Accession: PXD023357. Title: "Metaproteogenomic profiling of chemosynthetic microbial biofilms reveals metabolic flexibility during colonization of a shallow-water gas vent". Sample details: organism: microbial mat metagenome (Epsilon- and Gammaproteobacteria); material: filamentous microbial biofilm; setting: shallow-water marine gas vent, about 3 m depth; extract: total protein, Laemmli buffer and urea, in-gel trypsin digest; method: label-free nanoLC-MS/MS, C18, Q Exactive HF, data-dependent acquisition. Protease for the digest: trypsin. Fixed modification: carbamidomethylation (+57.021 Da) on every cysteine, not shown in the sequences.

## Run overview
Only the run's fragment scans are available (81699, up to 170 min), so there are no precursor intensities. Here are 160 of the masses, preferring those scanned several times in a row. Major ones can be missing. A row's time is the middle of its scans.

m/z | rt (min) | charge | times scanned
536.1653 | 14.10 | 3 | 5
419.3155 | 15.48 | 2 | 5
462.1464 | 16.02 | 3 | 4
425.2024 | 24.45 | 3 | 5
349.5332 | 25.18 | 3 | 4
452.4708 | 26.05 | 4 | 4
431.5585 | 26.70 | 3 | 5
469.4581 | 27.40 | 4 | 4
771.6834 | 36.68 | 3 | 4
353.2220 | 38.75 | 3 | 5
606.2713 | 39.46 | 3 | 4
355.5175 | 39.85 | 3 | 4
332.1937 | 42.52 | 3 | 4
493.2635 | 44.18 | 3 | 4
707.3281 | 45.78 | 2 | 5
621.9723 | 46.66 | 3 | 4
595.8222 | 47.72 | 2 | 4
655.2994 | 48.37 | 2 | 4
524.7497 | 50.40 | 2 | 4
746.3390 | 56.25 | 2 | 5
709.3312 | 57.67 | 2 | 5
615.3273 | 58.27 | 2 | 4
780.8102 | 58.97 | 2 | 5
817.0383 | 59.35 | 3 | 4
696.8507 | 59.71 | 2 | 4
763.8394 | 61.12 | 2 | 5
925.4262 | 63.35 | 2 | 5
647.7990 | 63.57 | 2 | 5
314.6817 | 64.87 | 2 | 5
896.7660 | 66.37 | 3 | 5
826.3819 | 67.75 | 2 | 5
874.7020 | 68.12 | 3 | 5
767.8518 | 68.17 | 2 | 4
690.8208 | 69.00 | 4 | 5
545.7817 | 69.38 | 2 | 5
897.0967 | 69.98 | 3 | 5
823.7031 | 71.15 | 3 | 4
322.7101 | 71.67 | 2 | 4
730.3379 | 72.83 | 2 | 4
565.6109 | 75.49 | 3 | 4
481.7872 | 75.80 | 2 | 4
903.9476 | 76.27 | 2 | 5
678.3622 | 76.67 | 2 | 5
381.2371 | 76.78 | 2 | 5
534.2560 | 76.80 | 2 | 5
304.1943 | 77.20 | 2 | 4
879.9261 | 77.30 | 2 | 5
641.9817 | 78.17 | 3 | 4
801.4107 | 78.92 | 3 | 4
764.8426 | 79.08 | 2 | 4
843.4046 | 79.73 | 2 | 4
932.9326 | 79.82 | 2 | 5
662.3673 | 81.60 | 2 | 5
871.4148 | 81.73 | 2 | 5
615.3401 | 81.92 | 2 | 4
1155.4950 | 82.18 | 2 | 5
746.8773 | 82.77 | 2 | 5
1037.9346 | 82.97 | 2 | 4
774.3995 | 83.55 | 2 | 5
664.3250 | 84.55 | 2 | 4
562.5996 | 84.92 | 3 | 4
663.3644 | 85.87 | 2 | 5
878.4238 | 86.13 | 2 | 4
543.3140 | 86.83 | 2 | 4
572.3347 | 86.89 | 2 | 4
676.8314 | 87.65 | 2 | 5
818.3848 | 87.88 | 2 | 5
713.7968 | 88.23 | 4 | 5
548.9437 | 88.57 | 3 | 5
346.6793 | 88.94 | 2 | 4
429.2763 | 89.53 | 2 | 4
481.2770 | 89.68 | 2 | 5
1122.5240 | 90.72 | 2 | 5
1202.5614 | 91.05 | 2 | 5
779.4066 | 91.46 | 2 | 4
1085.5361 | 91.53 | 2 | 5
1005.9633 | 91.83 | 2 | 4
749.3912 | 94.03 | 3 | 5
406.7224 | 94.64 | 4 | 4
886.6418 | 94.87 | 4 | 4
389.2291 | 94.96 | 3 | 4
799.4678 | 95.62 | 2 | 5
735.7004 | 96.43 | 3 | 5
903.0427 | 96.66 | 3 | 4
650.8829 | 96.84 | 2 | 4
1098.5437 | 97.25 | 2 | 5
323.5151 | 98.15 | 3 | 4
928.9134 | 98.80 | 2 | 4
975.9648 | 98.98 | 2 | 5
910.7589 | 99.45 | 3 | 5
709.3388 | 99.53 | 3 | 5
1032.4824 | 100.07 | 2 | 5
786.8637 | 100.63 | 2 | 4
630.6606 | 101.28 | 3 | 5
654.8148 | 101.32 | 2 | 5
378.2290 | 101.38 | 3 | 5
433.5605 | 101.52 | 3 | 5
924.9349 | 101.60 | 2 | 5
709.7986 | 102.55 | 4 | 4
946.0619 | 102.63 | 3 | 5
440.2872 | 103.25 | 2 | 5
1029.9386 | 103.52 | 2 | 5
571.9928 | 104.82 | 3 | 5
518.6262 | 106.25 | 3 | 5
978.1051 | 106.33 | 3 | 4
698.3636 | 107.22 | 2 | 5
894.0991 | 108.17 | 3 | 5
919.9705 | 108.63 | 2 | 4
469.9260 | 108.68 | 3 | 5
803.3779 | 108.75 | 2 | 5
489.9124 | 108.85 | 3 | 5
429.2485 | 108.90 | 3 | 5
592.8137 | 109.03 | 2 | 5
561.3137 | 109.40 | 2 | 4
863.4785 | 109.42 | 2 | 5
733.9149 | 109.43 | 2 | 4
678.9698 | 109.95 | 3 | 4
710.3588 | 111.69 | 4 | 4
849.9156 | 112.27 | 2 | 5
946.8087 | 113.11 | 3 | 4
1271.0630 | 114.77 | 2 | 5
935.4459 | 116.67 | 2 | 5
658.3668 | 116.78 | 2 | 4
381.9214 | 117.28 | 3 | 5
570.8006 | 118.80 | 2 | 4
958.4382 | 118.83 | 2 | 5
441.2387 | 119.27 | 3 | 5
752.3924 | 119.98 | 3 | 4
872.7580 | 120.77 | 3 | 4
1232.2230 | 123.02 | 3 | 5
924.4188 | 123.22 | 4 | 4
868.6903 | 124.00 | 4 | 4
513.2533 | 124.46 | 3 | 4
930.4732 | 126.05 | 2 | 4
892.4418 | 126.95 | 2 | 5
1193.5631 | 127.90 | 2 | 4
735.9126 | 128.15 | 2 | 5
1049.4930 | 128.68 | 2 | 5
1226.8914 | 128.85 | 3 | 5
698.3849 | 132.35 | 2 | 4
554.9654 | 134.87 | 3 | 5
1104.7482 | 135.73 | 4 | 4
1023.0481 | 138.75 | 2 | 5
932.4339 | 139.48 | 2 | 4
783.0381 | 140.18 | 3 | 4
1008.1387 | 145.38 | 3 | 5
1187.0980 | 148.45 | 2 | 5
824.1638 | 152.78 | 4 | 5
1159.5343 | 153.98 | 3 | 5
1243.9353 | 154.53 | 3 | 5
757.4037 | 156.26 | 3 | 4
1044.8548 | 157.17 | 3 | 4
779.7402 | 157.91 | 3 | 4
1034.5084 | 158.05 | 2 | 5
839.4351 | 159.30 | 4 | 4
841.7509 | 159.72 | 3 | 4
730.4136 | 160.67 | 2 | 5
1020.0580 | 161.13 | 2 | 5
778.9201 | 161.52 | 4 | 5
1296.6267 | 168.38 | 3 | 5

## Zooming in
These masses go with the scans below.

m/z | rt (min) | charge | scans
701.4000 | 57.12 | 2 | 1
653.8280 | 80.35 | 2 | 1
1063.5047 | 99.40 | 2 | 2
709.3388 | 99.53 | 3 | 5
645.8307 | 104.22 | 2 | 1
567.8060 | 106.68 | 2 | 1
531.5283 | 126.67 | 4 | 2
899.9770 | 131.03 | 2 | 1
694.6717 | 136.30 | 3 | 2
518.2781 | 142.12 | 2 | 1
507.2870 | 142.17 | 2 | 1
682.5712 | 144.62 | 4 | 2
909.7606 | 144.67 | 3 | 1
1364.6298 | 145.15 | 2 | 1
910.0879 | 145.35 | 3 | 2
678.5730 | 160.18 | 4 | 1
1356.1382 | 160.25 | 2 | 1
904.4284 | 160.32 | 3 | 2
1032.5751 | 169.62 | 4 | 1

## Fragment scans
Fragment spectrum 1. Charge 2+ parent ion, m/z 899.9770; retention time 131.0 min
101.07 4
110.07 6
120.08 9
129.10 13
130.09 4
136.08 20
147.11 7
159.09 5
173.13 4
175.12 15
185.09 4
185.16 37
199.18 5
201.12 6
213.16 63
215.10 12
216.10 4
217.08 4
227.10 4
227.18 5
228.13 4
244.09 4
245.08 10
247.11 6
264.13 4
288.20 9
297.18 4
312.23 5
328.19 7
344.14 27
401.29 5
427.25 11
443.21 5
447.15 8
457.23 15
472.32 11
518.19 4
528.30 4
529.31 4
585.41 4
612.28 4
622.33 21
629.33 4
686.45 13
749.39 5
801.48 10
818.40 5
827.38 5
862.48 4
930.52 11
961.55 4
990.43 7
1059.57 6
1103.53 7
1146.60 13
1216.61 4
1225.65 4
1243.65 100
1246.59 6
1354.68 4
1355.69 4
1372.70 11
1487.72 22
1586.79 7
What it could be:
- VIVDEPSEEDTIAILR (confidence 99%)
Ions assigned: 1243.65 y11 | 213.16 b2 | 185.16 a2 | 344.14 internal VDE | 1487.72 y13 | 622.33 y11++ | 457.23 internal IVDE | 175.12 y1 | 1146.60 y10 | 686.45 y6 | 215.10 internal VD | 930.52 y8 | 472.32 y4 | 427.25 b4 | 1372.70 y12 | 245.08 internal DE | 801.48 y7 | 288.20 y2 | 1586.79 y14 | 328.19 internal IVD | 1059.57 y9 | 312.23 b3 | 199.18 internal IL-CO | 401.29 y3 | 227.18 internal IL | 185.09 internal PS | 1355.69 y12-H2O isotope | 227.10 internal EP | 217.08 internal SE | 1354.68 y12-H2O | 585.41 y5 | 1225.65 y11-H2O

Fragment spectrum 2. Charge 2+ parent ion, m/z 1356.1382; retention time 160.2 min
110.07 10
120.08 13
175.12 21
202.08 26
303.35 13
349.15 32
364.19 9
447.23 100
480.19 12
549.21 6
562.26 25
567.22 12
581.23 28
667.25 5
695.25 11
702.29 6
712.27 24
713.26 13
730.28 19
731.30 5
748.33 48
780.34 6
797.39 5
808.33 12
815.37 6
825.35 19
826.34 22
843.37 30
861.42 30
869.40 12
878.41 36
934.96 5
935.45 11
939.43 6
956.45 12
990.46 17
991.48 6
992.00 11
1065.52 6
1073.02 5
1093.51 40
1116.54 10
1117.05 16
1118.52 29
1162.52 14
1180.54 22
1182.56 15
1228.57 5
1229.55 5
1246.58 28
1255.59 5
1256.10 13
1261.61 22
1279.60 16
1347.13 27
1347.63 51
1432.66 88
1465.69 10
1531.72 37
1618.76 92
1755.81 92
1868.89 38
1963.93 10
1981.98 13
What it could be:
- SNFMSYLIHSVWQQEIWDSNAR (confidence 99%)
Ions assigned: 447.23 y4 | 1618.76 y13 | 1755.81 y14 | 1432.66 y11 | 1347.63 precursor-NH3++ | 748.33 y6 | 1093.51 b9 | 1868.89 y15 | 1531.72 y12 | 878.41 y14++ | 349.15 b3 | 861.42 y7 | 843.37 b7 | 1118.52 y9 | 1246.58 y10 | 1347.13 precursor-H2O++ | 202.08 b2 | 562.26 y5 | 712.27 b6-H2O | 1261.61 b11-H2O | 1180.54 b10 | 826.34 b7-NH3 | 175.12 y1 | 825.35 b7-H2O | 730.28 b6 | 990.46 y8 | 1117.05 y18++ isotope | 1279.60 b11 | 1162.52 b10-H2O | 120.08 immonium F | 1981.98 y16 | 713.26 b6-NH3 | 480.19 b4 | 567.22 b5 | 869.40 y14-H2O++ | 956.45 b8 | 935.45 y15++ isotope | 1963.93 b16 | 1465.69 b12 | 1116.54 y18++ | 110.07 immonium H | 364.19 internal SYL | 815.37 a7 | 939.43 b8-NH3 | 1065.52 a9 | 549.21 b5-H2O | 702.29 a6 | 731.30 y6-NH3 | 1073.02 y17++ | 934.96 y15++ | 1255.59 y20++ | 797.39 b13++ | 1228.57 y10-H2O | 1229.55 y10-NH3

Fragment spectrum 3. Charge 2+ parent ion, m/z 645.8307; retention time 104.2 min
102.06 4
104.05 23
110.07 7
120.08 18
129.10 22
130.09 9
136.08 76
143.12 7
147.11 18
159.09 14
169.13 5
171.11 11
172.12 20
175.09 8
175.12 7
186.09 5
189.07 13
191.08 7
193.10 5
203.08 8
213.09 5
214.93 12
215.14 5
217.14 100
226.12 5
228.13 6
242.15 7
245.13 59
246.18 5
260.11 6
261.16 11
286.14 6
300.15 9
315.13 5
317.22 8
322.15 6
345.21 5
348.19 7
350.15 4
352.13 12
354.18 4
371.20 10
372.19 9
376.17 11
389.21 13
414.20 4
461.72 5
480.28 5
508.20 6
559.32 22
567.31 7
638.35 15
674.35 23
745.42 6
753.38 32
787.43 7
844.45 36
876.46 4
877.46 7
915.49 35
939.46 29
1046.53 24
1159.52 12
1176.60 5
What it could be:
- MLMAGLDGIQNK (confidence 99%)
Ions assigned: 217.14 a2 | 245.13 b2 | 844.45 y8 | 915.49 y9 | 1046.53 y10 | 104.05 immonium M | 674.35 y6 | 129.10 y1-H2O | 559.32 y5 | 147.11 y1 | 389.21 y3 | 171.11 internal GL | 261.16 y2 | 376.17 b3 | 371.20 y3-H2O | 372.19 y3-NH3 | 130.09 y1-NH3 | 203.08 internal MA | 175.09 internal MA-CO | 787.43 y7 | 143.12 internal GL-CO | 242.15 internal IQ | 260.11 internal MAG | 286.14 internal GLD | 414.20 internal DGIQ

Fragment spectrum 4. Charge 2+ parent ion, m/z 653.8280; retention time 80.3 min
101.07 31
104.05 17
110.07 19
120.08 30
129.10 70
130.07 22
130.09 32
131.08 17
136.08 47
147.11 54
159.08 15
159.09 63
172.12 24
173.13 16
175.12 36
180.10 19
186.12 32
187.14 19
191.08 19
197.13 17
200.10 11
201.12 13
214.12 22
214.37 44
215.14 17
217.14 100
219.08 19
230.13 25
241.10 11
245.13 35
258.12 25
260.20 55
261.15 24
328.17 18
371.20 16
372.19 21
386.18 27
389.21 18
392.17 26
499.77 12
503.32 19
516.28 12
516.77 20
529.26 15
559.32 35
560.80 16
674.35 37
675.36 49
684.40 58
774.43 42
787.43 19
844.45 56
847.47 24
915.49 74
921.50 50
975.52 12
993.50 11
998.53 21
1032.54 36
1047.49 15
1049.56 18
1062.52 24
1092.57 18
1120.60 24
Relative to scan 3, the neutral mass is about 15.99 Da heavier. Shared peaks include that scan's y1, y2, y3, y5, y6, y7, y8 and y9. Shifted by that mass: scan 3's b3 to 392.17, y10 to 1062.52.
What it could be:
- MLM[+15.9949]AGLDGIQNK (confidence 99%)
Ions assigned: 217.14 a2 | 915.49 y9 | 129.10 y1-H2O | 844.45 y8 | 147.11 y1 | 674.35 y6 | 245.13 b2 | 559.32 y5 | 130.09 y1-NH3 | 101.07 immonium Q | 392.17 b3 | 261.15 y2 | 1062.52 y10 | 998.53 y10-CH4SO | 372.19 y3-NH3 | 787.43 y7 | 389.21 y3 | 328.17 b3-CH4SO | 104.05 immonium M | 371.20 y3-H2O

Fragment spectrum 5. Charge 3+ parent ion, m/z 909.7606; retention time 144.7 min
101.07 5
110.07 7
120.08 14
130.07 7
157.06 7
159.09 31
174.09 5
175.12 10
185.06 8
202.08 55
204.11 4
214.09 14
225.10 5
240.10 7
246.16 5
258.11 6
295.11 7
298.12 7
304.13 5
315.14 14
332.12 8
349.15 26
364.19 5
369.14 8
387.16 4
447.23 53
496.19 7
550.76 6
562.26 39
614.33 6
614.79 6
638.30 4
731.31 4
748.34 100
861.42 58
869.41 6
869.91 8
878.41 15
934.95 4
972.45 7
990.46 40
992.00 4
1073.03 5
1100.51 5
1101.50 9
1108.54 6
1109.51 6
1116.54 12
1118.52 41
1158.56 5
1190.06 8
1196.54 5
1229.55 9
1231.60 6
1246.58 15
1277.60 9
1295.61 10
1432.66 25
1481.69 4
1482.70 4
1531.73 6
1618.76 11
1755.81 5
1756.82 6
Compared with scan 2, this peptide measures about 16.00 Da heavier. The peaks in common include scan 2's y11, y12, y13, y14, y14++, y15++, y17++ and y18++. Moved by the same mass: that scan's b4 to 496.19, b8 to 972.45, b9 to 1109.51, b10 to 1196.54, b11 to 1295.61.
What it could be:
- SNFM[+15.9949]SYLIHSVWQQEIWDSNAR (confidence 99%)
Ions assigned: 748.34 y6 | 861.42 y7 | 202.08 b2 | 447.23 y4 | 1118.52 y9 | 990.46 y8 | 562.26 y5 | 159.09 immonium W | 349.15 b3 | 1432.66 y11 | 1246.58 y10 | 878.41 y14++ | 315.14 internal WQ | 120.08 immonium F | 1116.54 y18++ | 1618.76 y13 | 175.12 y1 | 1295.61 b11 | 1277.60 b11-H2O | 1101.50 y9-NH3 | 1229.55 y10-NH3 | 185.06 b2-NH3 | 332.12 b3-NH3 | 1190.06 y19++ | 869.91 b14++ isotope | 240.10 internal QE-H2O | 110.07 immonium H | 972.45 b8 | 295.11 internal FM[+15.9949] | 496.19 b4 | 258.11 internal QE | 614.79 y10-H2O++ | 1531.73 y12 | 869.41 b14++ | 1756.82 y14 isotope | 1231.60 b11-CH4SO | 1109.51 b9 | 550.76 y9-H2O++ | 1196.54 b10 | 1100.51 y9-H2O | 364.19 internal SYL | 225.10 internal HS | 174.09 a2 | 246.16 y2 | 1073.03 y17++ | 101.07 immonium Q | 1755.81 y14 | 1482.70 b12 isotope | 934.95 y15++ | 1481.69 b12 | 731.31 y6-NH3

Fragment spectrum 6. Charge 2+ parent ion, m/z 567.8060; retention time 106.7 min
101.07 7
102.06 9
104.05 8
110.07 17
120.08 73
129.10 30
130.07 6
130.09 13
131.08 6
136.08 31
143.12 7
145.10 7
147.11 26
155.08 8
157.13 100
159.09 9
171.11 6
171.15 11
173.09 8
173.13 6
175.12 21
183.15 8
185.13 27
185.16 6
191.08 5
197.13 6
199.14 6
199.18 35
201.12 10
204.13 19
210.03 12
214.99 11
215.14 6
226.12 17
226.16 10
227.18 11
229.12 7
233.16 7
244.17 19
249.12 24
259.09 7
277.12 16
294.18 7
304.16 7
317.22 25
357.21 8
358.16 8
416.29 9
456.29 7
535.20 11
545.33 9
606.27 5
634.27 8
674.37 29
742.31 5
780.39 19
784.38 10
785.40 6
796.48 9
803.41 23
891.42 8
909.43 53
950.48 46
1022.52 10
What it could be:
- AIFEEEVLGK (confidence 99%)
Ions assigned: 157.13 a2 | 120.08 immonium F | 950.48 y8 | 129.10 y1-H2O | 674.37 y6 | 185.13 b2 | 147.11 y1 | 317.22 y3 | 249.12 internal FE-CO | 803.41 y7 | 204.13 y2 | 277.12 internal FE | 130.09 y1-NH3 | 535.20 internal FEEE | 201.12 internal EV-CO | 416.29 y4 | 102.06 immonium E | 545.33 y5 | 358.16 internal EEV | 229.12 internal EV | 259.09 internal EE | 143.12 internal LG-CO | 171.11 internal LG | 785.40 y7-H2O

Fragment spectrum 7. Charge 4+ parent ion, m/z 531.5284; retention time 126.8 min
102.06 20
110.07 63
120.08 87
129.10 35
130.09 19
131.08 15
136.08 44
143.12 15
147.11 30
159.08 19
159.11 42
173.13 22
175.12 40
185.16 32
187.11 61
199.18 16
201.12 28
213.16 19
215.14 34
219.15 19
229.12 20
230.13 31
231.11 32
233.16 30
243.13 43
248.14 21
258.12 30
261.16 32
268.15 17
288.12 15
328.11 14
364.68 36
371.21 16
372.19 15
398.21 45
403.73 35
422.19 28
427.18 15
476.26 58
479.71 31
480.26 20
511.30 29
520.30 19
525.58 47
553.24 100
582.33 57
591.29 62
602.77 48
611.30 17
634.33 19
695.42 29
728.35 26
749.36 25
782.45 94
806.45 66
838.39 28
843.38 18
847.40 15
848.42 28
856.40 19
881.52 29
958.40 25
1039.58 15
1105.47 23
What it could be:
- LTHQMSASVESAVSLALHNK (confidence 99%)
Ions assigned: 782.45 y7 | 110.07 immonium H | 582.33 y5 | 398.21 y3 | 129.10 y1-H2O | 215.14 b2 | 261.16 y2 | 147.11 y1 | 881.52 y8 | 511.30 y4 | 695.42 y6 | 838.39 b8-H2O | 102.06 immonium E | 480.26 b4 | 520.30 y10++ | 856.40 b8 | 130.09 y1-NH3 | 611.30 b5 | 1039.58 y10 | 131.08 y2++ | 288.12 internal ESA

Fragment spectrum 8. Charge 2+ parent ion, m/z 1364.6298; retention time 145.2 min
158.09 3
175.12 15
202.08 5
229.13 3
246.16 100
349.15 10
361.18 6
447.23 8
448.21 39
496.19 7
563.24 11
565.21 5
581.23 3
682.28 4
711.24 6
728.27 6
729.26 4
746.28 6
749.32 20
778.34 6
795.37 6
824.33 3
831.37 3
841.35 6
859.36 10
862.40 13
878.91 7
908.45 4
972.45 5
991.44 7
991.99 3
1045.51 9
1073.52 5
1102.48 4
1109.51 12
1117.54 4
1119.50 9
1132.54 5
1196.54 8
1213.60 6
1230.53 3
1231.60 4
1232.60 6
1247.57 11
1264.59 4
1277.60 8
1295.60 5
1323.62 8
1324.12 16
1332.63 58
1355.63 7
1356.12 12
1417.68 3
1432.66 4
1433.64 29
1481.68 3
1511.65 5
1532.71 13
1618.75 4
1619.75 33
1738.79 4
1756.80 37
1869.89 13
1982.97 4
Against scan 5, this peptide measures about 0.99 Da heavier. Shared peaks include that scan's b4, b8, b9, b10, b11, b12, y1 and y2. Shifted by that mass: that scan's y4 to 448.21, y5 to 563.24, y6 to 749.32, y7 to 862.40, y8 to 991.44.
What it could be:
- SNFM[+15.9949]SYLIHSVWQQEIWDSN[+0.9840]AR (confidence 99%)
Ions assigned: 246.16 y2 | 1332.63 precursor-CH4SO++ | 448.21 y4 | 1756.80 y14 | 1619.75 y13 | 1433.64 y11 | 749.32 y6 | 175.12 y1 | 1869.89 y15 | 1532.71 y12 | 862.40 y7 | 1356.12 precursor-NH3++ | 1109.51 b9 | 1247.57 y10 | 563.24 y5 | 349.15 b3 | 859.36 b7 | 1045.51 b9-CH4SO | 1119.50 y9 | 1196.54 b10 | 1277.60 b11-H2O | 878.91 y14++ | 991.44 y8 | 1355.63 precursor-H2O++ | 496.19 b4 | 746.28 b6 | 361.18 y3 | 841.35 b7-H2O | 728.27 b6-H2O | 795.37 b7-CH4SO | 1073.52 y17++ | 202.08 b2 | 1132.54 b10-CH4SO | 972.45 b8 | 565.21 b5-H2O | 1295.60 b11 | 908.45 b8-CH4SO | 682.28 b6-CH4SO | 1738.79 y14-H2O | 1982.97 y16 | 1102.48 y9-NH3 | 729.26 b6-NH3 | 1231.60 b11-CH4SO | 831.37 a7 | 158.09 y1-NH3 | 1481.68 b12 | 991.99 y16++ | 1230.53 y10-NH3 | 229.13 y2-NH3

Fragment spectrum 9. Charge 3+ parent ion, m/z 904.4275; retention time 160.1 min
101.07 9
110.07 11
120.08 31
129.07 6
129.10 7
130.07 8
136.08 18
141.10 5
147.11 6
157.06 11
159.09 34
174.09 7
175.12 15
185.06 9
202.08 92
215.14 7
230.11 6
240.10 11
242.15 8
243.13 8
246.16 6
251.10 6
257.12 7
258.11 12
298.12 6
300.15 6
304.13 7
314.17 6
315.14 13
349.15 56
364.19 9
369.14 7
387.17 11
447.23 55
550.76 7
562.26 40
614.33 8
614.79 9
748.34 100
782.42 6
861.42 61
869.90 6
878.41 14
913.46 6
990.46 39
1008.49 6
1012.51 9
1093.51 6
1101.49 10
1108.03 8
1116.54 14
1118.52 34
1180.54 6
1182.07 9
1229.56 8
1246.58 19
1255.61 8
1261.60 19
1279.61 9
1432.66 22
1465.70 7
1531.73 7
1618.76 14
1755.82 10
The same neutral mass as scan 2, at another charge and at about the same time. Recurring here: that scan's y10, y11, y12, y13, y14, y14++, y18++ and y20++.
What it could be:
- SNFMSYLIHSVWQQEIWDSNAR (confidence 99%)
Ions assigned: 748.34 y6 | 202.08 b2 | 861.42 y7 | 349.15 b3 | 447.23 y4 | 562.26 y5 | 990.46 y8 | 1118.52 y9 | 159.09 immonium W | 120.08 immonium F | 1432.66 y11 | 1246.58 y10 | 1261.60 b11-H2O | 136.08 immonium Y | 175.12 y1 | 1618.76 y13 | 1116.54 y18++ | 878.41 y14++ | 315.14 internal WQ | 258.11 internal QE | 110.07 immonium H | 240.10 internal QE-H2O | 1101.49 y9-NH3 | 1755.82 y14 | 185.06 b2-NH3 | 364.19 internal SYL | 1182.07 y19++ | 1279.61 b11 | 101.07 immonium Q | 614.79 y10-H2O++ | 1255.61 y20++ | 243.13 internal EI | 1229.56 y10-NH3 | 1108.03 y18-NH3++ | 1465.70 b12 | 1531.73 y12 | 174.09 a2 | 550.76 y9-H2O++ | 215.14 internal EI-CO | 257.12 internal QQ | 251.10 internal SY | 1093.51 b9 | 1180.54 b10 | 230.11 internal QE-CO | 869.90 y14-NH3++ | 246.16 y2

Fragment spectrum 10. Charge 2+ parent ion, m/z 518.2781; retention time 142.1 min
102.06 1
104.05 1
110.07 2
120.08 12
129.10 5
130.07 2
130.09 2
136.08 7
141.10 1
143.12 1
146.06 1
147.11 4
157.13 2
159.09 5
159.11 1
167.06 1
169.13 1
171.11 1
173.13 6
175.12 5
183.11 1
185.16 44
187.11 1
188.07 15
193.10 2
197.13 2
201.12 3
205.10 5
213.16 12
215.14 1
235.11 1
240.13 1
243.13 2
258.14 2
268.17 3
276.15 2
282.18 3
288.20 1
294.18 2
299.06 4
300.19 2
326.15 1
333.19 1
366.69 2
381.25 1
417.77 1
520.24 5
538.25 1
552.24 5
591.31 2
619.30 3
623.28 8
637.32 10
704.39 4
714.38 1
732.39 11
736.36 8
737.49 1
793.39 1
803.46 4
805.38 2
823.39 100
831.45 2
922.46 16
What it could be:
- IVSLAPEVW + a sodium ion in place of a proton (+21.982 Da) (site open) (confidence 90%)
Ions assigned: 823.39 y7 | 185.16 a2 | 922.46 y8 | 213.16 b2 | 732.39 b7 | 736.36 y6 | 623.28 y5 | 173.13 internal SL-CO | 205.10 y1 | 159.09 immonium W | 552.24 y4 | 803.46 a8 | 704.39 a7 | 282.18 b3-H2O | 201.12 internal SL | 831.45 b8 | 805.38 y7-H2O | 300.19 b3 | 187.11 internal VS | 183.11 internal SL-H2O | 714.38 b7-H2O | 159.11 internal VS-CO

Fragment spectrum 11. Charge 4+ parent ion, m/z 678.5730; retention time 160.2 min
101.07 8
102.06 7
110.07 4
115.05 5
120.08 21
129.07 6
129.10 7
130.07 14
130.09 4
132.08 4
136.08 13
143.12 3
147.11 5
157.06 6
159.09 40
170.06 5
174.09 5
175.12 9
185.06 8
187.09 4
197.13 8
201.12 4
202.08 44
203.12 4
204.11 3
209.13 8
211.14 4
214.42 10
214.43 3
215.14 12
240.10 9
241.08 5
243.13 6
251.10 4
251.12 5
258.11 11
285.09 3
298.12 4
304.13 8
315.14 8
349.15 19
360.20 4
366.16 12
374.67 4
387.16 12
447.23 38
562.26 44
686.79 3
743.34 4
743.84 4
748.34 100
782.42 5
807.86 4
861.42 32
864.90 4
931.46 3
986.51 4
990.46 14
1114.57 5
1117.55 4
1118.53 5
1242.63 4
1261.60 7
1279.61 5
Same neutral mass as scan 2, in a different charge state and at about the same time. The peaks in common include that scan's b11, y1, y4, y5, y6, y7, y8 and y9.
What it could be:
- SNFMSYLIHSVWQQEIWDSNAR (confidence 99%)
Ions assigned: 748.34 y6 | 562.26 y5 | 202.08 b2 | 159.09 immonium W | 447.23 y4 | 861.42 y7 | 120.08 immonium F | 349.15 b3 | 990.46 y8 | 136.08 immonium Y | 366.16 y6-NH3++ | 215.14 internal EI-CO | 258.11 internal QE | 240.10 internal QE-H2O | 175.12 y1 | 185.06 b2-NH3 | 315.14 internal WQ | 101.07 immonium Q | 102.06 immonium E | 1261.60 b11-H2O | 243.13 internal EI | 1279.61 b11 | 1118.53 y9 | 174.09 a2 | 110.07 immonium H | 374.67 y6++ | 251.10 internal SY | 360.20 y3

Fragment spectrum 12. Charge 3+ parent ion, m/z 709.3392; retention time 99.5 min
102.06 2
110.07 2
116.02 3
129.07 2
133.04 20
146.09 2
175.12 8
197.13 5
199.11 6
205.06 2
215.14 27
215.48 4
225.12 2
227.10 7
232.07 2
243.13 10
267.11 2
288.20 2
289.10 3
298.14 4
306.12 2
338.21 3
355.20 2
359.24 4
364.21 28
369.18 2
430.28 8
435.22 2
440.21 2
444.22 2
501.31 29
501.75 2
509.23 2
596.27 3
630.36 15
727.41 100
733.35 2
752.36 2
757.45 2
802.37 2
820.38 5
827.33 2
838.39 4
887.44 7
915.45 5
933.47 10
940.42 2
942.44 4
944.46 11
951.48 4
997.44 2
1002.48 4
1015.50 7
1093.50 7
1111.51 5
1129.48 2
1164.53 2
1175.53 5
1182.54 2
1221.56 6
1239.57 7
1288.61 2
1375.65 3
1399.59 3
What it could be:
- EILEEHSLCAGCPEAAALR (confidence 80%)
- ELLEEHSLCAGCPEAAALR (confidence 20%)
Mass alone cannot separate the I and L versions.
Ions assigned, assuming the first: 727.41 y7 | 501.31 y5 | 364.21 y7++ | 215.14 a2 | 133.04 immonium C(cam) | 630.36 y6 | 944.46 y9 | 243.13 b2 | 933.47 b8-H2O | 430.28 y4 | 175.12 y1 | 1239.57 b11 | 1093.50 b9-H2O | 227.10 internal PE | 1015.50 y10 | 887.44 y8 | 1221.56 b11-H2O | 199.11 internal PE-CO | 820.38 b7-H2O | 1111.51 b9 | 1175.53 y11 | 838.39 b7 | 942.44 y17++ | 951.48 b8 | 359.24 y3 | 298.14 internal PEA | 289.10 internal CAG | 338.21 b3-H2O | 1375.65 y13 | 1399.59 b12 | 733.35 b6-H2O | 232.07 internal CA | 1182.54 b10 | 1164.53 b10-H2O | 110.07 immonium H | 1288.61 y12 | 129.07 internal AG | 444.22 y8++ | 509.23 internal LEEH | 225.12 b2-H2O | 369.18 internal PEAA | 440.21 internal PEAAA | 102.06 a1 | 355.20 y7-H2O++ | 288.20 y2 | 435.22 y8-H2O++ | 267.11 internal EH

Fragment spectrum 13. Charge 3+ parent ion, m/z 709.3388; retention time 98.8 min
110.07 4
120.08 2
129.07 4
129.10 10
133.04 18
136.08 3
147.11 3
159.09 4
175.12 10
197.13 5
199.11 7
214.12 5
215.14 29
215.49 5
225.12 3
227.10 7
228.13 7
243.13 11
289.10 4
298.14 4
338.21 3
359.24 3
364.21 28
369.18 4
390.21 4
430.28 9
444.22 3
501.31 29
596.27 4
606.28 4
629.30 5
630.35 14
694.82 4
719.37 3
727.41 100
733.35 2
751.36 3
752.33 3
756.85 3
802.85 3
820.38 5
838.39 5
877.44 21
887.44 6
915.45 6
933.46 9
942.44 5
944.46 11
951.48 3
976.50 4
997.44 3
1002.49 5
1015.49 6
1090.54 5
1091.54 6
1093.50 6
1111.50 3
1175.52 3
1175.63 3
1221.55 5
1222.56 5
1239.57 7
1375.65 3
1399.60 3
What it could be:
- EILEEHSLCAGCPEAAALR (confidence 80%)
- ELLEEHSLCAGCPEAAALR (confidence 20%)
Mass alone cannot separate the I and L versions.
Ions assigned, assuming the first: 727.41 y7 | 215.14 a2 | 501.31 y5 | 364.21 y7++ | 133.04 immonium C(cam) | 630.35 y6 | 243.13 b2 | 944.46 y9 | 175.12 y1 | 933.46 b8-H2O | 430.28 y4 | 227.10 internal PE | 199.11 internal PE-CO | 1239.57 b11 | 1015.49 y10 | 887.44 y8 | 1093.50 b9-H2O | 820.38 b7-H2O | 1222.56 b11-H2O isotope | 1221.55 b11-H2O | 838.39 b7 | 942.44 y17++ | 214.12 internal AAA | 110.07 immonium H | 289.10 internal CAG | 129.07 internal AG | 369.18 internal PEAA | 298.14 internal PEA | 359.24 y3 | 1111.50 b9 | 338.21 b3-H2O | 951.48 b8 | 444.22 y8++ | 225.12 b2-H2O | 1175.52 y11 | 1375.65 y13 | 1399.60 b12 | 756.85 y14++ | 751.36 b6 | 733.35 b6-H2O

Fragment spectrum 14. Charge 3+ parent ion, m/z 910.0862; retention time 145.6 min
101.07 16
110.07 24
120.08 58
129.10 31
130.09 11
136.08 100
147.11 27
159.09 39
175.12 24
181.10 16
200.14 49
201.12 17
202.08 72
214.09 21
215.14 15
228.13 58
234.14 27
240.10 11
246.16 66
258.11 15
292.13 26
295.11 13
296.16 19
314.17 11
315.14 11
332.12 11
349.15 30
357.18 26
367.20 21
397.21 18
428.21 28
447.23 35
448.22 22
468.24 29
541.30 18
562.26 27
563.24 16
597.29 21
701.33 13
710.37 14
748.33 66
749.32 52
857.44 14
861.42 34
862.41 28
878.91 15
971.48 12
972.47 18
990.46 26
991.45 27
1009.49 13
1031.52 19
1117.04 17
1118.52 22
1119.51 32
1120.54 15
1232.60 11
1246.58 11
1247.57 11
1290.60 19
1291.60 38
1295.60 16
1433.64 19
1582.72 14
Same neutral mass as scan 8, in a different charge state and at about the same time. Shared peaks include that scan's y5, y6, y7, y8, y9, y10, y11 and y14++.
What it could be:
- SNFM[+15.9949]SYLIHSVWQQEIWDSN[+0.9840]AR (confidence 75%)
- SNFM[+15.9949]SYLIHSVWQ[+0.9840]QEIWDSNAR (confidence 10%)
- SNFM[+15.9949]SYLIHSVWQQ[+0.9840]EIWDSNAR (confidence 10%)
Same sequence; the site is what is uncertain.
Ions assigned, assuming the first: 136.08 immonium Y | 202.08 b2 | 246.16 y2 | 120.08 immonium F | 749.32 y6 | 159.09 immonium W | 1119.51 y9 | 349.15 b3 | 862.41 y7 | 991.45 y8 | 990.46 b16++ | 175.12 y1 | 110.07 immonium H | 448.22 y4 | 1433.64 y11 | 1117.04 y18++ | 563.24 y5 | 101.07 immonium Q | 181.10 y3++ | 1295.60 b11 | 258.11 internal QE | 878.91 y14++ | 295.11 internal FM[+15.9949] | 1247.57 y10 | 315.14 internal WQ | 332.12 b3-NH3 | 240.10 internal QE-H2O

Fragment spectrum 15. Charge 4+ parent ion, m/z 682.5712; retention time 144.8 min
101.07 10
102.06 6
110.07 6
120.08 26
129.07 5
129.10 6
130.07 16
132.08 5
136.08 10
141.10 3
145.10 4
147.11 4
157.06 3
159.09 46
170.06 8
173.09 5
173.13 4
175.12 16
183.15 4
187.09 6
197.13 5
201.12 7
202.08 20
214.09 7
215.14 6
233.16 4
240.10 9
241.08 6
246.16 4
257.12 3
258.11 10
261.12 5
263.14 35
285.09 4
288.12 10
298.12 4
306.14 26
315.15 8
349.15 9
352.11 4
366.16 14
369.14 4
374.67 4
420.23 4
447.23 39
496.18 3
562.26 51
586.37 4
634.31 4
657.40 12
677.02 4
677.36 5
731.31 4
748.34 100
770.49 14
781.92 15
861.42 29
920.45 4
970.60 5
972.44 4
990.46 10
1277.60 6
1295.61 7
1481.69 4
The same neutral mass as scan 5, in a different charge state and at about the same time. Recurring here: that scan's b12, y1, y2, y4, y5, y6, y7 and y8.
What it could be:
- SNFM[+15.9949]SYLIHSVWQQEIWDSNAR (confidence 99%)
Ions assigned: 748.34 y6 | 562.26 y5 | 159.09 immonium W | 447.23 y4 | 861.42 y7 | 120.08 immonium F | 202.08 b2 | 175.12 y1 | 366.16 y6-NH3++ | 990.46 y8 | 101.07 immonium Q | 136.08 immonium Y | 258.11 internal QE | 349.15 b3 | 240.10 internal QE-H2O | 315.15 internal WQ | 1295.61 b11 | 102.06 immonium E | 110.07 immonium H | 1277.60 b11-H2O | 1481.69 b12 | 731.31 y6-NH3 | 374.67 y6++ | 246.16 y2 | 972.44 b8 | 496.18 b4 | 257.12 internal QQ

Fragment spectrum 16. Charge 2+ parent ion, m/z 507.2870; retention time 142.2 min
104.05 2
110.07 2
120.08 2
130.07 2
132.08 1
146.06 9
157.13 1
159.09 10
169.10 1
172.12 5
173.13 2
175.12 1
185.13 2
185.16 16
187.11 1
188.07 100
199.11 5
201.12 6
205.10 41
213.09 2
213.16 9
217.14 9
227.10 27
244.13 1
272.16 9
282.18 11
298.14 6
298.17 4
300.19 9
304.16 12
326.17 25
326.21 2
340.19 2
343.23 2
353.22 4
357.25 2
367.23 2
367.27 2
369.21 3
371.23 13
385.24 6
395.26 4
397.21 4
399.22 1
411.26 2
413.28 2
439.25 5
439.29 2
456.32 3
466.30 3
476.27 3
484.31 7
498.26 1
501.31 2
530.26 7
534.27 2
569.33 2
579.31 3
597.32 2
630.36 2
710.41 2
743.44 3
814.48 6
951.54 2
Compared with scan 10, this peptide measures about 21.98 Da lighter. Shared peaks include that scan's b2, b3 and y1. Moved by the same mass: that scan's b7 to 710.41, y4 to 530.26.
What it could be:
- IVSLAPEVW (confidence 90%)
Ions assigned: 205.10 y1 | 326.17 internal PEV | 185.16 a2 | 371.23 internal VSLA | 304.16 y2 | 282.18 b3-H2O | 159.09 immonium W | 272.16 internal SLA | 213.16 b2 | 300.19 b3 | 484.31 b5 | 530.26 y4 | 298.14 internal APE | 397.21 internal APEV | 395.26 b4-H2O | 456.32 a5 | 369.21 internal SLAP | 466.30 b5-H2O | 413.28 b4 | 710.41 b7

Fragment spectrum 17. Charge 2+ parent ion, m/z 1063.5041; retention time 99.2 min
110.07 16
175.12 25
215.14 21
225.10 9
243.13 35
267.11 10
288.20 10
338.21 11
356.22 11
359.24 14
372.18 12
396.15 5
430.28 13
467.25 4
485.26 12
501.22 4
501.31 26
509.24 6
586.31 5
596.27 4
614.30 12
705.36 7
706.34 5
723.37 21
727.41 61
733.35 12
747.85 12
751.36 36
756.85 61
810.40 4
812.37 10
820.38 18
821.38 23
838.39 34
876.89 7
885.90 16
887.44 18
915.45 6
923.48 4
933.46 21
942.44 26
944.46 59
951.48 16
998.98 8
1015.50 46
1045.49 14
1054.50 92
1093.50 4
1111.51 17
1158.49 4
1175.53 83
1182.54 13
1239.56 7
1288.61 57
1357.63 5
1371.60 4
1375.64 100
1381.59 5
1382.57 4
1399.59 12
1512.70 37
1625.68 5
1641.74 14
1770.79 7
What it could be:
- EILEEHSLCAGCPEAAALR (confidence 80%)
- ELLEEHSLCAGCPEAAALR (confidence 20%)
Mass alone cannot separate the I and L versions.
Ions assigned, assuming the first: 1375.64 y13 | 1054.50 precursor-H2O++ | 1175.53 y11 | 727.41 y7 | 756.85 y14++ | 944.46 y9 | 1288.61 y12 | 1015.50 y10 | 1512.70 y14 | 751.36 b6 | 243.13 b2 | 838.39 b7 | 501.31 y5 | 942.44 y17++ | 175.12 y1 | 821.38 y15++ | 723.37 a6 | 215.14 a2 | 933.46 b8-H2O | 820.38 b7-H2O | 887.44 y8 | 1111.51 b9 | 951.48 b8 | 110.07 immonium H | 885.90 y16++ | 359.24 y3 | 1641.74 y15 | 1182.54 b10 | 430.28 y4 | 372.18 internal LEE | 1399.59 b12 | 485.26 b4 | 614.30 b5 | 733.35 b6-H2O | 747.85 y14-H2O++ | 338.21 b3-H2O | 356.22 b3 | 267.11 internal EH | 812.37 y15-H2O++ | 288.20 y2 | 225.10 internal HS | 998.98 y18++ | 1239.56 b11 | 1770.79 y16 | 876.89 y16-H2O++ | 509.24 internal LEEH | 1357.63 y13-H2O | 1381.59 b12-H2O | 396.15 internal EEH | 586.31 a5 | 1625.68 b14 | 923.48 a8 | 810.40 a7 | 1093.50 b9-H2O | 467.25 b4-H2O | 1158.49 y11-NH3 | 1371.60 a12

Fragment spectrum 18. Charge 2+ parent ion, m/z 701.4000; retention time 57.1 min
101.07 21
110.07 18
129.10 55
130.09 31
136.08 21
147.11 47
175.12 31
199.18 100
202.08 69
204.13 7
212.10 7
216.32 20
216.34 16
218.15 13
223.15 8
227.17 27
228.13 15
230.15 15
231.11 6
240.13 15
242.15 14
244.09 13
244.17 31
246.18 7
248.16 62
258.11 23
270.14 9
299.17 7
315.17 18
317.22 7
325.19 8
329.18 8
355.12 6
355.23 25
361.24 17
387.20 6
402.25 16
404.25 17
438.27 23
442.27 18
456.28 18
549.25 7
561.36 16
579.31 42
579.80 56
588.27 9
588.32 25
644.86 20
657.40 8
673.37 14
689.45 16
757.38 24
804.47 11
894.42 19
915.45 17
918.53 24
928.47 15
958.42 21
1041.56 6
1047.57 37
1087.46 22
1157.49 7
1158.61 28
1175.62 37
What it could be:
- LIQENDKSLITK (confidence 99%)
Ions assigned: 199.18 a2 | 248.16 y2 | 579.80 y10-NH3++ | 129.10 y1-H2O | 147.11 y1 | 579.31 y10-H2O++ | 1047.57 y9 | 1175.62 y10 | 130.09 y1-NH3 | 1158.61 y10-NH3 | 227.17 b2 | 355.23 b3 | 588.32 y10++ | 918.53 y8 | 258.11 internal QE | 101.07 immonium Q | 644.86 y11++ | 361.24 y3 | 561.36 y5 | 689.45 y6 | 230.15 y2-H2O | 928.47 b8 | 242.15 internal IQ | 244.09 internal EN | 804.47 y7 | 1041.56 b9

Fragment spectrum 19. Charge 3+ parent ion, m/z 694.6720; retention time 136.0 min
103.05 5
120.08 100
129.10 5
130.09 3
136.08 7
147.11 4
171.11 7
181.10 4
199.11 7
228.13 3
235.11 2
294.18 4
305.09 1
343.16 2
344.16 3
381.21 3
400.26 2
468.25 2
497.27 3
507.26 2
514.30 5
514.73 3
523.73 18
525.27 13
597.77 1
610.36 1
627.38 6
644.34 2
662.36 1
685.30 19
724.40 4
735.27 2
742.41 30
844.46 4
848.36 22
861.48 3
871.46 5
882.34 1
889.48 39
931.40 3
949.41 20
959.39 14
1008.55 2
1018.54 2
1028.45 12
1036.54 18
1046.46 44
What it could be: no confident match

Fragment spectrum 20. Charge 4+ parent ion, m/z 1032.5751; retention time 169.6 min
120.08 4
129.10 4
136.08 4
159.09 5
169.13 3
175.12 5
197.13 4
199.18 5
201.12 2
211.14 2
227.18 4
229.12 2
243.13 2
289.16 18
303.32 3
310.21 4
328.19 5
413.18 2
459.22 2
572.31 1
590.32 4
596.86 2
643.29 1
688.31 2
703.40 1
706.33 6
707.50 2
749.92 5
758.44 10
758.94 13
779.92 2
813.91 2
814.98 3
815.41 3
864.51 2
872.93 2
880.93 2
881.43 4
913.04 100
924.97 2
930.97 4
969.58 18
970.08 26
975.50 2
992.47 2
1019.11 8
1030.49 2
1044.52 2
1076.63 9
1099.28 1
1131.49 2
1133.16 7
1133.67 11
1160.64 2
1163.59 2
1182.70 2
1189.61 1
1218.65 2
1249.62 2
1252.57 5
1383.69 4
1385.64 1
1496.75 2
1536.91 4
What it could be:
- LIDSFVQSGNKPEWM[+15.9949]ILDVLPVLPPELRPLVPLDGGR isolated at M+1 (confidence 85%)
- something unlisted (confidence 15%)
Ions assigned: 913.04 y17++ | 970.08 y18++ isotope | 969.58 y18++ | 289.16 y3 | 758.94 y14++ isotope | 1133.67 y21++ isotope | 758.44 y14++ | 1076.63 y20++ | 1019.11 y19++ | 1133.16 y21++ | 749.92 y14-NH3++ | 328.19 internal LDV | 175.12 y1 | 159.09 immonium W | 199.18 a2 | 197.13 internal PV | 227.18 b2 | 310.21 internal VLP | 120.08 immonium F | 169.13 internal PV-CO | 814.98 y15++ | 413.18 internal PEW | 229.12 internal ID | 864.51 y16++ | 211.14 internal LP | 596.86 y11++ | 201.12 internal ID-CO | 243.13 internal EL

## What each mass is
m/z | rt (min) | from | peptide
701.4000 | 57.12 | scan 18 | LIQENDKSLITK
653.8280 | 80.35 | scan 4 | MLM[+15.9949]AGLDGIQNK
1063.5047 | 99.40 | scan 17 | EILEEHSLCAGCPEAAALR (I or L uncertain)
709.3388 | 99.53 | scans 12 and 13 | EILEEHSLCAGCPEAAALR (I or L uncertain)
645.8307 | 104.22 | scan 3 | MLMAGLDGIQNK
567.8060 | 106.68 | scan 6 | AIFEEEVLGK
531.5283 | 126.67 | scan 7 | LTHQMSASVESAVSLALHNK
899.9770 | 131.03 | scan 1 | VIVDEPSEEDTIAILR
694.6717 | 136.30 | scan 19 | unassigned
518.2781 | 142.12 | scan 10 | IVSLAPEVW + a sodium ion in place of a proton (+21.982 Da) (site open)
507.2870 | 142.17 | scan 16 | IVSLAPEVW
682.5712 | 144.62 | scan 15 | SNFM[+15.9949]SYLIHSVWQQEIWDSNAR
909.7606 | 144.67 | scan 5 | SNFM[+15.9949]SYLIHSVWQQEIWDSNAR
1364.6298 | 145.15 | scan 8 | SNFM[+15.9949]SYLIHSVWQQEIWDSN[+0.9840]AR
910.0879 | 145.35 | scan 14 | SNFM[+15.9949]SYLIHSVWQQEIWDSN[+0.9840]AR (site uncertain)
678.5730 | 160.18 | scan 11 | SNFMSYLIHSVWQQEIWDSNAR
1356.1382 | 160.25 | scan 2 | SNFMSYLIHSVWQQEIWDSNAR
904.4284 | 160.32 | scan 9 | SNFMSYLIHSVWQQEIWDSNAR
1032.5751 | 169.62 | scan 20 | LIDSFVQSGNKPEWM[+15.9949]ILDVLPVLPPELRPLVPLDGGR isolated at M+1